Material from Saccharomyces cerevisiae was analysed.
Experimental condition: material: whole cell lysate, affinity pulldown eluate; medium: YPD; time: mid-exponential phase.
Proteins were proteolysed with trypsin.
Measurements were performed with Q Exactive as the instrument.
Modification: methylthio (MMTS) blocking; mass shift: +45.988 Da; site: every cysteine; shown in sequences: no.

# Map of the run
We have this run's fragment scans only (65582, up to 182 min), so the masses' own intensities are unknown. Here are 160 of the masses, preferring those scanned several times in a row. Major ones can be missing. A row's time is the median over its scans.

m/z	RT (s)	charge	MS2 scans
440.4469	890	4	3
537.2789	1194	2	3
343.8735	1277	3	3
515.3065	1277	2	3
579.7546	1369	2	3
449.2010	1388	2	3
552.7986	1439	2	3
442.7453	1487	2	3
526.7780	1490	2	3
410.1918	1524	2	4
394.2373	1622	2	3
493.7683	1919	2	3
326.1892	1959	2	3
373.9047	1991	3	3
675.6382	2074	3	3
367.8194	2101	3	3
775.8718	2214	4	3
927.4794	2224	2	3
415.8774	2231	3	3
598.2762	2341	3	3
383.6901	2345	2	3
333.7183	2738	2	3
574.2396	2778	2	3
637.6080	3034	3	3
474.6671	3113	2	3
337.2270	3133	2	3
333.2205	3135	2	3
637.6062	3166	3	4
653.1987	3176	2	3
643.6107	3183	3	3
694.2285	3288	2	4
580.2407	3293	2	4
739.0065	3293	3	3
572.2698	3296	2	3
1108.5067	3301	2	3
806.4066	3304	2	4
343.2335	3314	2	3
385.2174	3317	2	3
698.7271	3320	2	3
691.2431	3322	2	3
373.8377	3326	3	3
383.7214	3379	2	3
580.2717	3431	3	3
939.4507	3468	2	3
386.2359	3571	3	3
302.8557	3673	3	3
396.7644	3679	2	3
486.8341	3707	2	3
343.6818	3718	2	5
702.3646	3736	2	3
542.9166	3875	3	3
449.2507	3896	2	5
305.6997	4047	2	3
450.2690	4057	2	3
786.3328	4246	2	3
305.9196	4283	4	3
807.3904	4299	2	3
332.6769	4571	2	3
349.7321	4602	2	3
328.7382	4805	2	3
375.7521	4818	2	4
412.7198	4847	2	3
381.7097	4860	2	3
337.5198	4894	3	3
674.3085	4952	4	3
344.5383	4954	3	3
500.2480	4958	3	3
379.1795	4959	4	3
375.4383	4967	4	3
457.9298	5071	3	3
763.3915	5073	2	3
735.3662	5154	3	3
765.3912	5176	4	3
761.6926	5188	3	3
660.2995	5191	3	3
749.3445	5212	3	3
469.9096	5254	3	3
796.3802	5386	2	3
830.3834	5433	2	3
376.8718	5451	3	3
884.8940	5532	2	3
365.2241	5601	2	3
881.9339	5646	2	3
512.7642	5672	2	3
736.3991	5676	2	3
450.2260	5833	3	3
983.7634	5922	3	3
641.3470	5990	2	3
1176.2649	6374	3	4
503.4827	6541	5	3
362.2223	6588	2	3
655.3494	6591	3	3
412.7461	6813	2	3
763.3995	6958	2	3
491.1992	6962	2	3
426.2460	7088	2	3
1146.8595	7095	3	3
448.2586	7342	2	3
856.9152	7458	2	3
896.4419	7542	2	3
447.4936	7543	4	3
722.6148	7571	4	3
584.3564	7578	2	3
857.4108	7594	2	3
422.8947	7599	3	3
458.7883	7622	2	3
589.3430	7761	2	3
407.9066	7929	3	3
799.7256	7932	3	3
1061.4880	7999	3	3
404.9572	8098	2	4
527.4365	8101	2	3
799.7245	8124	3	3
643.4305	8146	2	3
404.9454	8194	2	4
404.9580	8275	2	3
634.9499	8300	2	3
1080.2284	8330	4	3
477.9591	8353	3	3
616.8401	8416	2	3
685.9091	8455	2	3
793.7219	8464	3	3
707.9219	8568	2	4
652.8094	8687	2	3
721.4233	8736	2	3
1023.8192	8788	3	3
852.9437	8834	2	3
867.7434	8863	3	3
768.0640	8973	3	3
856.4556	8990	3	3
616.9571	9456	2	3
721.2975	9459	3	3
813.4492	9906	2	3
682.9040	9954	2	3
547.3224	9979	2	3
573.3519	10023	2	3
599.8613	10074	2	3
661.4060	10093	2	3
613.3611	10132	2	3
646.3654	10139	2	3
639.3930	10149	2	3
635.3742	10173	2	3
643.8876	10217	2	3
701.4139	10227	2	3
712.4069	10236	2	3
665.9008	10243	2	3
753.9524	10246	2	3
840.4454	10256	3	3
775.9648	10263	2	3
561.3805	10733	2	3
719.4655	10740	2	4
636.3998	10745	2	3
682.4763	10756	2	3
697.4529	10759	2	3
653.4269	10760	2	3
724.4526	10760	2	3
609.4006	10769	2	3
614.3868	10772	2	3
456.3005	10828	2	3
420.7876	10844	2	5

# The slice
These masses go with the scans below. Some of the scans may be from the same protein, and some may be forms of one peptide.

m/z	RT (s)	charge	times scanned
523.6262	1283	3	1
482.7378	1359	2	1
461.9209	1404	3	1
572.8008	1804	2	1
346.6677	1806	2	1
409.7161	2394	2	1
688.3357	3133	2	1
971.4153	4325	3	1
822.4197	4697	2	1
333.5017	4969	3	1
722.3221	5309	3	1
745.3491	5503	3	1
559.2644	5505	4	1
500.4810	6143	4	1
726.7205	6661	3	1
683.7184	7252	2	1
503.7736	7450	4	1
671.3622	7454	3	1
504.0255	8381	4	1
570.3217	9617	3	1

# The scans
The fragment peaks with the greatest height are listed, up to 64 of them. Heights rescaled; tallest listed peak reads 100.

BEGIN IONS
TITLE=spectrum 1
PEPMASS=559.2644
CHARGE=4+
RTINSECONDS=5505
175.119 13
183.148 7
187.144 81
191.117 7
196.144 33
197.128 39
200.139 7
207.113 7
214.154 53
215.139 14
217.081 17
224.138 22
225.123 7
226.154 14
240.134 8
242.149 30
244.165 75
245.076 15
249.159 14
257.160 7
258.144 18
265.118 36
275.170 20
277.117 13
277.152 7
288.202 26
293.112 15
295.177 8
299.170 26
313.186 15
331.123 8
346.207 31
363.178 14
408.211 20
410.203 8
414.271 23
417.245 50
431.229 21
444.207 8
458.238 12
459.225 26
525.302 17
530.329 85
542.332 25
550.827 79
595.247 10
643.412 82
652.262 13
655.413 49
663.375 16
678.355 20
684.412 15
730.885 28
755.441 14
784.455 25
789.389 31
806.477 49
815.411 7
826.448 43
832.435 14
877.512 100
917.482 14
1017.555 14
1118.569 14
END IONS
Annotation: y2 +PK at 244.17, y4 +GL at 414.27, y5 +Q at 542.33, y6 +I at 655.41, y7 +E at 784.46, b2 +DE at 245.08, b11++ at 652.26, y2-H2O at 226.15, y5-NH3 at 525.30, a2 at 217.08
Candidate sequences:
1) DEGKHYDTENNFEIQGLPK (high, 90%)
From: Copper transport protein CTR1 (CTR1, P49573)

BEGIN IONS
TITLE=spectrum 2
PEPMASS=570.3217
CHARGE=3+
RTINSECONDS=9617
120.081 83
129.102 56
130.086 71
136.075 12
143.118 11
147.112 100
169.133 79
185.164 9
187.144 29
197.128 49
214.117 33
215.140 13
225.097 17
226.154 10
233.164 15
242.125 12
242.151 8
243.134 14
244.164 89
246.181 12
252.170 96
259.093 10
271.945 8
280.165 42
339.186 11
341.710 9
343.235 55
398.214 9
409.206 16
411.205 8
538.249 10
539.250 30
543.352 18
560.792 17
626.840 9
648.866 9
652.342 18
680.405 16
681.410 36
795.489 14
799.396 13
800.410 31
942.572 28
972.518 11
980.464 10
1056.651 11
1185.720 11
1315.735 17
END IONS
Annotation: no assignments
Candidate sequences: unknown

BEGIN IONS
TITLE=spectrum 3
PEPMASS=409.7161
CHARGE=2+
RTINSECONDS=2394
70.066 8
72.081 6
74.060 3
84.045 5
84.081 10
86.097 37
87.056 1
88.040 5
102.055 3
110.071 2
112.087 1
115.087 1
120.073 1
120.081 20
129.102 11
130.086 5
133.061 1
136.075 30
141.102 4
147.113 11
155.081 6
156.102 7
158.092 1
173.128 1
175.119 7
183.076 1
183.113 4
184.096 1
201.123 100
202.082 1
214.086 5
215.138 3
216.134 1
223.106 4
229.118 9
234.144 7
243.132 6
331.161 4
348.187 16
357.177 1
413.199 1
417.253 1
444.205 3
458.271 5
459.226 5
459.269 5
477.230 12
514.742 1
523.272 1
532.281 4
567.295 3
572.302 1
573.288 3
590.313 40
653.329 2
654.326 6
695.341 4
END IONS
Annotation: y1 +K at 147.11, y2 +S at 234.14, y3 +N at 348.19, y4 +E at 477.23, y5 +L at 590.31, b2 +DI at 229.12, y1-H2O at 129.10, y1-NH3 at 130.09, y2-H2O at 216.13, y3-NH3 at 331.16, y5-H2O at 572.30, y5-NH3 at 573.29, a1 at 88.04, a2 at 201.12, int NS at 202.08, int LE-CO at 215.14, int LE at 243.13, int LEN at 357.18, int LENS at 444.21, immonium E-H2O at 84.05, immonium K-NH3 at 84.08, immonium L/I at 86.10, immonium N at 87.06, immonium E at 102.06
Candidate sequences:
1) DILENSK (high, 90%)
From: Copper transport protein CTR1 (CTR1, P49573)

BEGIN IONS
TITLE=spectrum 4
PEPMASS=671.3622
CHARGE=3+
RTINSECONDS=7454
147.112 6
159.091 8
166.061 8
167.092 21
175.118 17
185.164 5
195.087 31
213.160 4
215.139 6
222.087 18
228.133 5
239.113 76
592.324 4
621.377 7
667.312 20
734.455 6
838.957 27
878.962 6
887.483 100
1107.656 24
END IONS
Annotation: y1 +R at 175.12, y6 at 734.46, y9 +PIY at 1107.66, y14++ at 838.96, y15++ +P at 887.48, b2 +TH at 239.11, y15-NH3++ at 878.96, int PPSNRD at 667.31
Candidate sequences:
1) THPPSNRDPIYLGYLLR (high, 90%)
From: SIT4-associating protein SAP155 (SAP155, P43612)

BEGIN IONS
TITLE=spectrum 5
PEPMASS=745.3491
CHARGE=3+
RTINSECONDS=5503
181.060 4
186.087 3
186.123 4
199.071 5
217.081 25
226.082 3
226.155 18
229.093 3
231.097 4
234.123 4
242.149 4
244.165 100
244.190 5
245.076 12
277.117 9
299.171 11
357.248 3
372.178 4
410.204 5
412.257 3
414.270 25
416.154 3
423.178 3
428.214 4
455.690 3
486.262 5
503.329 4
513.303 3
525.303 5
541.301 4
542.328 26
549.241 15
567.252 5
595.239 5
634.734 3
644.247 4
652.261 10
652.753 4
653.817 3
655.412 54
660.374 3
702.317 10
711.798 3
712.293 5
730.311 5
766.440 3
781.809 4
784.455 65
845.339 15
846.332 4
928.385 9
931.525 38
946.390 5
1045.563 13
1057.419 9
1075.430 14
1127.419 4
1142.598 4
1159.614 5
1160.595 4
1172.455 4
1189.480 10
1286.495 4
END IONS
Same neutral mass as scan 1, at another charge and at about the same time. The peaks in common include that scan's b2, b11++, y2, y4, y5, y6 and y7.
Annotation: y2 +PK at 244.17, y3 +L at 357.25, y4 +G at 414.27, y5 +Q at 542.33, y6 +I at 655.41, y7 +E at 784.46, y8 +F at 931.53, y9 +N at 1045.56, y10 +N at 1159.61, b2 +DE at 245.08, b5 +GKH at 567.25, b6 +Y at 730.31, b7 +D at 845.34, b7++ at 423.18, b8 +T at 946.39, b9 +E at 1075.43, b10 +N at 1189.48, b10++ at 595.24, b11++ +N at 652.26, y2-H2O at 226.16, y5-NH3 at 525.30, y7-H2O at 766.44, b5-H2O at 549.24, b8-H2O at 928.39, b9-H2O at 1057.42, b10-NH3 at 1172.46, b11-NH3 at 1286.50, b13-NH3++ at 781.81, a2 at 217.08, a6 at 702.32, int QG at 186.09, int GK at 186.12, int NN at 229.09, int TE at 231.10, int IQ at 242.15, int FE at 277.12, int IQG at 299.17, int IQGL at 412.26, int HYD at 416.15, int EIQG at 428.21
Candidate sequences:
1) DEGKHYDTENNFEIQGLPK (very high, 99%)
From: Copper transport protein CTR1 (CTR1, P49573)

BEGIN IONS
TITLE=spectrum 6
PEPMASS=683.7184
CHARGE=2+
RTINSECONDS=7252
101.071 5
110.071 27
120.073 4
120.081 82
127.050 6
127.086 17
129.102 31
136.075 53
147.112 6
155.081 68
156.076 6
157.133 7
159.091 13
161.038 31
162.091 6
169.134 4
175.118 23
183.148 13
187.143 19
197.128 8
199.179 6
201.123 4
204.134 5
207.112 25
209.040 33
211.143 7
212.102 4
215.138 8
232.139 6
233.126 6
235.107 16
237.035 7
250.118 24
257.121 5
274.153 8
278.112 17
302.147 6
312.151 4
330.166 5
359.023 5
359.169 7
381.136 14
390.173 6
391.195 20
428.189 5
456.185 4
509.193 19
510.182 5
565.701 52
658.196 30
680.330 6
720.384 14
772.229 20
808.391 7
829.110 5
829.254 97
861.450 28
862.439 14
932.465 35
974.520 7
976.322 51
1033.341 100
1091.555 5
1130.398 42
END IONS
Annotation: y1 +R at 175.12, y2 +G at 232.14, y3 +C at 381.14, y4 +Q at 509.19, y5 +C at 658.20, y6 +N at 772.23, y7 +G at 829.25, y8 +F at 976.32, y9 +G at 1033.34, y10 +P at 1130.40, y10++ at 565.70, b2 +SC at 237.04, a2 at 209.04, int PG-CO at 127.09, int PG at 155.08, int PGF at 302.15, int PGFG at 359.17, immonium Q at 101.07, immonium F at 120.08
Candidate sequences:
1) SCPGFGNCQCGR (very high, 99%)
From: Copper transport protein CTR1 (CTR1, P49573)

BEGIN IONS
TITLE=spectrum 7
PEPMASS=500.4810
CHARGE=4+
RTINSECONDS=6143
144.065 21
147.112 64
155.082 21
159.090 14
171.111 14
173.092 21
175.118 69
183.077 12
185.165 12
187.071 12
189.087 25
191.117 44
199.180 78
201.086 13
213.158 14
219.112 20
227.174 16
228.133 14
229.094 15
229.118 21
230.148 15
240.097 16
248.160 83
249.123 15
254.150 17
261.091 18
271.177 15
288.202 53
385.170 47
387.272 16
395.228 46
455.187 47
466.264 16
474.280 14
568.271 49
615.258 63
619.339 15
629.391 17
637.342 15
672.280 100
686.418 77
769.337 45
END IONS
Annotation: no assignments
Candidate sequences: none found

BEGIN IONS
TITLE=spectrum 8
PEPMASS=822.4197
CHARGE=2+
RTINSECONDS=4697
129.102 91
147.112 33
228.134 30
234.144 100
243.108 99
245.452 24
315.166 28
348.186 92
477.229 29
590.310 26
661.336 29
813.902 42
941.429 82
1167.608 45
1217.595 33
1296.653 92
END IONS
Compared with scan 3, this peptide measures about 825.41 Da heavier. Shared peaks include that scan's y1, y2, y3, y4 and y5.
Annotation: y1 +K at 147.11, y2 +S at 234.14, y3 +N at 348.19, y4 +E at 477.23, y5 +L at 590.31, b2 +NQ at 243.11, b8 at 941.43, b10 +IL at 1167.61, b11 +E at 1296.65, y1-H2O at 129.10, p-NH3++ at 813.90, int NI at 228.13
Candidate sequences:
1) NQANIERDILENSK (very high, 99%)
From: Copper transport protein CTR1 (CTR1, P49573)

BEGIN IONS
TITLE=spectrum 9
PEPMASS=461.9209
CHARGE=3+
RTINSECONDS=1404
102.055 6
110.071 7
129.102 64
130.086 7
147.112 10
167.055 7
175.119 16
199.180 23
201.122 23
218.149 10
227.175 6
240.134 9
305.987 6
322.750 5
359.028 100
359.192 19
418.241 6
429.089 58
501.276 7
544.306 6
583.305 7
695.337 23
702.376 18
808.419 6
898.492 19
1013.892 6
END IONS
Annotation: y1 +K at 147.11, y3 +PD at 359.19, y5 +GK at 544.31, y7 +GT at 702.38, y9 +PV at 898.49, b5 at 583.31, y1-H2O at 129.10, y1-NH3 at 130.09, a2 at 201.12, immonium E at 102.06
Candidate sequences:
1) VEKEPVGTGKPDK (high, 95%)
From: Ribosome biogenesis protein TSR1 (TSR1, Q07381)

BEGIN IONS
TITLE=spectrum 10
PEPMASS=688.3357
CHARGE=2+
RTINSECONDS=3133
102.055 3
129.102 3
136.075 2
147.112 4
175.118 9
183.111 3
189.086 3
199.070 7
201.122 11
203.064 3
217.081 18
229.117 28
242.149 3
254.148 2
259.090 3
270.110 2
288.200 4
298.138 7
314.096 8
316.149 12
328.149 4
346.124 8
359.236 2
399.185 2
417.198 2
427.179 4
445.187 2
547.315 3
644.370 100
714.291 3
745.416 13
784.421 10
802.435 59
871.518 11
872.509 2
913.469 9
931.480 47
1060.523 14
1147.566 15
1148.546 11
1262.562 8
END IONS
Annotation: y1 +R at 175.12, y2 +I at 288.20, y3 +A at 359.24, y5 +ST at 547.32, y6 +P at 644.37, y7 +T at 745.42, y8 +G at 802.44, y9 +E at 931.48, y10 +E at 1060.52, y11 +S at 1147.57, y12 +D at 1262.56, b2 +LD at 229.12, b3 +S at 316.15, b4 +E at 445.19, y8-H2O at 784.42, y9-H2O at 913.47, b3-H2O at 298.14, b4-H2O at 427.18, b7-H2O at 714.29, a2 at 201.12, a4 at 417.20, int ST at 189.09, int SE-H2O at 199.07, int DS at 203.06, int SE at 217.08, int EE at 259.09, int SEE at 346.12, immonium E at 102.06
Candidate sequences:
1) LDSEEGTPSTAIR (very high, 99%)
From: Cyclin-dependent protein kinase PHO85 (PHO85, P17157)

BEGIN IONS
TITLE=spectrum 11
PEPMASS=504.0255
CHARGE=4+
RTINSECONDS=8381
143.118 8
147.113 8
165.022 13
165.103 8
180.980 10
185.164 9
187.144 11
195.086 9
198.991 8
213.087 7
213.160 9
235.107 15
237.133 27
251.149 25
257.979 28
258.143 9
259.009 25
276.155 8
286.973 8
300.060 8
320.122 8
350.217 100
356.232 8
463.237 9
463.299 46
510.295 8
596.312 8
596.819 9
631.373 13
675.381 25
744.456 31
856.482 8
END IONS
Annotation: y1 +K at 147.11, y2 +E at 276.16, y5 +NKI at 631.37, y6 +L at 744.46, y8++ +FQ at 510.30, y10++ +GD at 596.31, b2 +LV at 213.16, b3 +H at 350.22, b4 +I at 463.30, b6 +PD at 675.38, y2-H2O at 258.14, a2 at 185.16, int PD at 213.09, int VH at 237.13, int HI at 251.15, int DFG at 320.12, y10++ M+1 at 596.82
Candidate sequences:
1) LVHIPDFGDFQLNKIEK (very high, 99%)
From: Ribosome biogenesis protein TSR1 (TSR1, Q07381)

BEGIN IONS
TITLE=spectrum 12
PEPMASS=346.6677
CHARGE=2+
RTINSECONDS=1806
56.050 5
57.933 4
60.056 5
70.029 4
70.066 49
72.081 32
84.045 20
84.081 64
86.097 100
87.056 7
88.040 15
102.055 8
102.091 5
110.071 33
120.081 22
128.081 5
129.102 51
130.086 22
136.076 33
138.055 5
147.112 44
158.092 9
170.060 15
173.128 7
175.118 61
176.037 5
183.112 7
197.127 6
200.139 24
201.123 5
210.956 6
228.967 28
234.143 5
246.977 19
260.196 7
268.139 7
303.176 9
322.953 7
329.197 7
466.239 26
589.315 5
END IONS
Annotation: no assignments
Candidate sequences: no peptide assigned

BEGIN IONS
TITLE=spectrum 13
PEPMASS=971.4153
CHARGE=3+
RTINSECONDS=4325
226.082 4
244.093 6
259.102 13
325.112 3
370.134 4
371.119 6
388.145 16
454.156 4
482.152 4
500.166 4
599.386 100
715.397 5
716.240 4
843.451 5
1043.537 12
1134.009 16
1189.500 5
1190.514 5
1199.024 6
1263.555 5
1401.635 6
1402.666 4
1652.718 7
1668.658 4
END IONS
Annotation: y5 at 599.39, y7 +ED at 843.45, y9 +AE at 1043.54, y12 +NDE at 1401.64, y20++ at 1134.01, b3 +SGN at 259.10, b4 +E at 388.15, b4-H2O at 370.13, b4-NH3 at 371.12, b5-NH3 at 500.17, b7-NH3 at 716.24, int NE-H2O at 226.08, int NE at 244.09
Candidate sequences:
1) SGNEEESGNEQVNHNDEAEEDPLLTR (high, 90%)
From: Palmitoyltransferase AKR1 (AKR1, P39010)

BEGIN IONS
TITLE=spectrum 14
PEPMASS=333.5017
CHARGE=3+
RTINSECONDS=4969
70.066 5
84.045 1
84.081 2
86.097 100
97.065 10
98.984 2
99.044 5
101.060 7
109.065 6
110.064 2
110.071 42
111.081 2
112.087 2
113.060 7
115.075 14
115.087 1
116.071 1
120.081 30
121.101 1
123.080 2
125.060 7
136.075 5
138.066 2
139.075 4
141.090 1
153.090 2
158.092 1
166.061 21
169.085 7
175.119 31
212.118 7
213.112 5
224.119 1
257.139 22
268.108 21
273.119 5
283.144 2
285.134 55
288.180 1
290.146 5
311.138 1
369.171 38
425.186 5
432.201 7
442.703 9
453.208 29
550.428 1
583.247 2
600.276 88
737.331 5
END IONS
Annotation: y1 +R at 175.12, y2 +D at 290.15, y3 +Y at 453.21, y4 +F at 600.28, y5 +H at 737.33, y5++ at 369.17, y6++ +F at 442.70, y1-NH3 at 158.09, y2-NH3 at 273.12, y4-NH3 at 583.25, int FH-CO at 257.14, int FY-CO at 283.14, int FH at 285.13, int FY at 311.14, int FHF at 432.20, immonium L/I at 86.10, immonium H at 110.07, immonium R-NH3 at 112.09, immonium F at 120.08, immonium Y at 136.08
Candidate sequences:
1) LFHFYDR at M+1 (very high, 99%)
From: Uncharacterized protein YNL144C (YNL144C, P53907)

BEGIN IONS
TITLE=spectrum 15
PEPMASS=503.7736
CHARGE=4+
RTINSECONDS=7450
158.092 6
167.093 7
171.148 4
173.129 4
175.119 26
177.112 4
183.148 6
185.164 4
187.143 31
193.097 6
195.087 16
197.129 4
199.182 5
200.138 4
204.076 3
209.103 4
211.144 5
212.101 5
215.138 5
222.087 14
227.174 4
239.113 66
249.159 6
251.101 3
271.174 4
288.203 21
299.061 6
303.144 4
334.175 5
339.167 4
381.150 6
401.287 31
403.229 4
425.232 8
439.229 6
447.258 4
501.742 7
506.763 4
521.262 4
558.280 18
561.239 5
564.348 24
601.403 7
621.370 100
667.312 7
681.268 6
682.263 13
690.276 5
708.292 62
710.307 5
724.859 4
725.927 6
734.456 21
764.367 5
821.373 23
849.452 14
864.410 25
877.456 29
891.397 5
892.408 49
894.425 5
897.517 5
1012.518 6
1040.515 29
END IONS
Same neutral mass as scan 4, at another charge and at about the same time. The peaks in common include that scan's b2, y1 and y6.
Annotation: y1 +R at 175.12, y2 +L at 288.20, y3 +L at 401.29, y4 +Y at 564.35, y5 +G at 621.37, y6 +L at 734.46, y7 +Y at 897.52, b2 +TH at 239.11, b9++ at 501.74, b10++ +I at 558.28, y1-NH3 at 158.09, y2-NH3 at 271.17, int YLG at 334.18, int IYLG at 447.26, int PPSNRD at 667.31
Candidate sequences:
1) THPPSNRDPIYLGYLLR (very high, 99%)
From: SIT4-associating protein SAP155 (SAP155, P43612)

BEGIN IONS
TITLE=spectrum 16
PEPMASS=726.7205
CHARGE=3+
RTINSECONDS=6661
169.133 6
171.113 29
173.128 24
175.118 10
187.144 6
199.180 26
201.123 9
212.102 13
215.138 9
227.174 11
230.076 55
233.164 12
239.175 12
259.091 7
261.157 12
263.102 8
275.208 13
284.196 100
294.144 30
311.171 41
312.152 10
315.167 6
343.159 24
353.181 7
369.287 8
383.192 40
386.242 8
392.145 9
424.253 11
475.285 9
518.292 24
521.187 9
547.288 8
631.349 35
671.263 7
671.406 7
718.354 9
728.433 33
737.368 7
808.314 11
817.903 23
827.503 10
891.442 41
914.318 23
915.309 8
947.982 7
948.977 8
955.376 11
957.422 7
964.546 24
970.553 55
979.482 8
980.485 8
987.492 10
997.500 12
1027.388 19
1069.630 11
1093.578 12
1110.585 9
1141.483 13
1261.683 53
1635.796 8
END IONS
Annotation: y2 +KK at 275.21, y4 +AE at 475.29, y6 +PV at 671.41, y7 +G at 728.43, y8 +V at 827.50, y9 +H at 964.55, y10 +E at 1093.58, y12 +PA at 1261.68, y12++ at 631.35, y15++ +DEE at 817.90, y16++ +F at 891.44, y17++ +I at 947.98, b2 +LG at 171.11, b3 +L at 284.20, y3-H2O at 386.24, int FDE at 392.15, int FDEE at 521.19
Candidate sequences:
1) LGLIFDEEPAEHVGPVAEKK (very high, 99%)
From: Protein YRO2 (YRO2, P38079)

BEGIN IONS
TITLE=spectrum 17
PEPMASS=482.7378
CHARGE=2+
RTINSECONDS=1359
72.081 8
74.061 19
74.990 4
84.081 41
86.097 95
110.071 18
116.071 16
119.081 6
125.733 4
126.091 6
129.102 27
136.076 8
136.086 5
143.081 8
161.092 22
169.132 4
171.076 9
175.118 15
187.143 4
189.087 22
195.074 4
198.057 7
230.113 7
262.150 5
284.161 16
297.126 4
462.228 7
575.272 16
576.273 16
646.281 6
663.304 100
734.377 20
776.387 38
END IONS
Annotation: y1 +R at 175.12, y4 +SAE at 462.23, y5 +N at 576.27, y6 +S at 663.30, y7 +I at 776.39, b2 +ST at 189.09, y6-NH3 at 646.28, b2-H2O at 171.08, b3-H2O at 284.16, a2 at 161.09, immonium T at 74.06, immonium L/I at 86.10
Candidate sequences:
1) STISNSAER (very high, 99%)
From: Uncharacterized protein YNL144C (YNL144C, P53907)

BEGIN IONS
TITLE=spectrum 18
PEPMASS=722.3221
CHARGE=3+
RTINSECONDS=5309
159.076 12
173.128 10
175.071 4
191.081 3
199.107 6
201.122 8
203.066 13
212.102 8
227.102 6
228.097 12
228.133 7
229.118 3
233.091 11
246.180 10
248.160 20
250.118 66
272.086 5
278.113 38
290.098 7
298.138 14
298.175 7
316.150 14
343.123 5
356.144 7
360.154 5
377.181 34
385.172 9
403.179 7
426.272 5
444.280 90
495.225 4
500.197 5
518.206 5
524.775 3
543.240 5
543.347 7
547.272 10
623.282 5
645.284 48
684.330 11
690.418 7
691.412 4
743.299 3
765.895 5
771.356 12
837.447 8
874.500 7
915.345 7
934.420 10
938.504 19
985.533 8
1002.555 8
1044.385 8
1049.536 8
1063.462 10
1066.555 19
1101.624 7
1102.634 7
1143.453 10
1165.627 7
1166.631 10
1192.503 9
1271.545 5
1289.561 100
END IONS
Annotation: y2 +VK at 246.18, y5 +GDE at 547.27, y6 +H at 684.33, y7 +S at 771.36, y8 +Y at 934.42, y9 +E at 1063.46, y10 +E at 1192.50, y11 +P at 1289.56, y11++ at 645.28, b2 +GT at 159.08, y7-H2O++ at 377.18, y11-H2O at 1271.55, b3-H2O at 228.10, b4-H2O at 343.12, b6-H2O at 543.24, int SDS-H2O at 272.09, int SDS at 290.10, int DSL-H2O at 298.14, int SIP at 298.18, int DSL at 316.15, int PEE at 356.14, int SDSL at 403.18, int PEEYSH at 743.30
Candidate sequences:
1) GTSDSLDSIPEEYSHGDEVK (high, 90%)
From: SIT4-associating protein SAP155 (SAP155, P43612)
Another precursor seems to contribute: NYVQTM[Oxidation]FVPVTK/2 at m/z 721.87, with y2 at 248.16, b2 at 278.11, y4 at 444.28, y5 at 543.35, y6 at 690.42, y7 at 837.45, y8 at 938.50, y9 at 1066.56, y10 at 1165.63

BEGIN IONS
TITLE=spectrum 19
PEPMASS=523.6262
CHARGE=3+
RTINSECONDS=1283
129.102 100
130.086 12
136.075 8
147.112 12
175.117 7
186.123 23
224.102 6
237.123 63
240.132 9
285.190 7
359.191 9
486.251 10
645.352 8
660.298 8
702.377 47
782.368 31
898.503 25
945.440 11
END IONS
Relative to scan 9, this peptide measures about 185.12 Da heavier. The peaks in common include scan 9's y1, y3, y7 and y9.
Annotation: y1 +K at 147.11, y3 +PD at 359.19, y6 +TGK at 645.35, y7 +G at 702.38, y9 +PV at 898.50, b2 +GK at 186.12, b3 +V at 285.19, y1-H2O at 129.10, y1-NH3 at 130.09, int VEKE at 486.25
Candidate sequences:
1) GKVEKEPVGTGKPDK (very high, 99%)
From: Ribosome biogenesis protein TSR1 (TSR1, Q07381)

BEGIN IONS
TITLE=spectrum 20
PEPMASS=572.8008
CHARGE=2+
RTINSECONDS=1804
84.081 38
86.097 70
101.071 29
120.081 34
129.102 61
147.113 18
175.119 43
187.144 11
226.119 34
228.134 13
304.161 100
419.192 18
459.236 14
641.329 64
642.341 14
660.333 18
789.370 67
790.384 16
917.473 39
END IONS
Annotation: y1 +R at 175.12, y2 +E at 304.16, y3 +D at 419.19, y5 +QI at 660.33, y6 +E at 789.37, y7 +K at 917.47, y7++ at 459.24, b2 +IN at 228.13, immonium K-NH3 at 84.08, immonium L/I at 86.10, immonium Q at 101.07
Candidate sequences:
1) INKEQIDER (very high, 99%)
From: rRNA processing protein RCL1 (RCL1, Q08096)

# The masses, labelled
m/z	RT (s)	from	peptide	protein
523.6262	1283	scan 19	GKVEKEPVGTGKPDK	TSR1
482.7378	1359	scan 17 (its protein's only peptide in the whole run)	STISNSAER	YNL144C (rests on one peptide)
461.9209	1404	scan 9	VEKEPVGTGKPDK	TSR1
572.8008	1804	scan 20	INKEQIDER	RCL1
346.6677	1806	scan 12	not assigned	-
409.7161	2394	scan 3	DILENSK	CTR1
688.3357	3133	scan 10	LDSEEGTPSTAIR	PHO85
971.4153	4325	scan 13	SGNEEESGNEQVNHNDEAEEDPLLTR	AKR1
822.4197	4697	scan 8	NQANIERDILENSK	CTR1
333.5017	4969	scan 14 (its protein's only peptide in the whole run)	LFHFYDR at M+1	YNL144C (rests on one peptide)
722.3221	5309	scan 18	GTSDSLDSIPEEYSHGDEVK	SAP155
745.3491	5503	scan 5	DEGKHYDTENNFEIQGLPK	CTR1
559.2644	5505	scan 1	DEGKHYDTENNFEIQGLPK	CTR1
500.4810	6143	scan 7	not assigned	-
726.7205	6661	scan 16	LGLIFDEEPAEHVGPVAEKK	YRO2
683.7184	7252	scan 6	SCPGFGNCQCGR	CTR1
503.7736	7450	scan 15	THPPSNRDPIYLGYLLR	SAP155
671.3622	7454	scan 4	THPPSNRDPIYLGYLLR	SAP155
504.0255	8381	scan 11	LVHIPDFGDFQLNKIEK	TSR1
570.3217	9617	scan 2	not assigned	-

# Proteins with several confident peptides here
- Scans 1, 3, 5, 6 and 8: 4 peptides of Copper transport protein CTR1 (CTR1, P49573). These scans cover residues 201-219, 303-314 and 372-385 of its 406 residues.
- Scans 4, 15 and 18: 2 peptides of SIT4-associating protein SAP155 (SAP155, P43612). These scans cover residues 51-70 and 498-514 of its 1002 residues.
- Scans 9, 11 and 19: 3 peptides of Ribosome biogenesis protein TSR1 (TSR1, Q07381). These scans cover residues 33-47 and 292-308 of its 788 residues.
- Scans 14 and 17: 2 peptides of Uncharacterized protein YNL144C (YNL144C, P53907). These scans cover residues 531-539 and 727-733 of its 740 residues.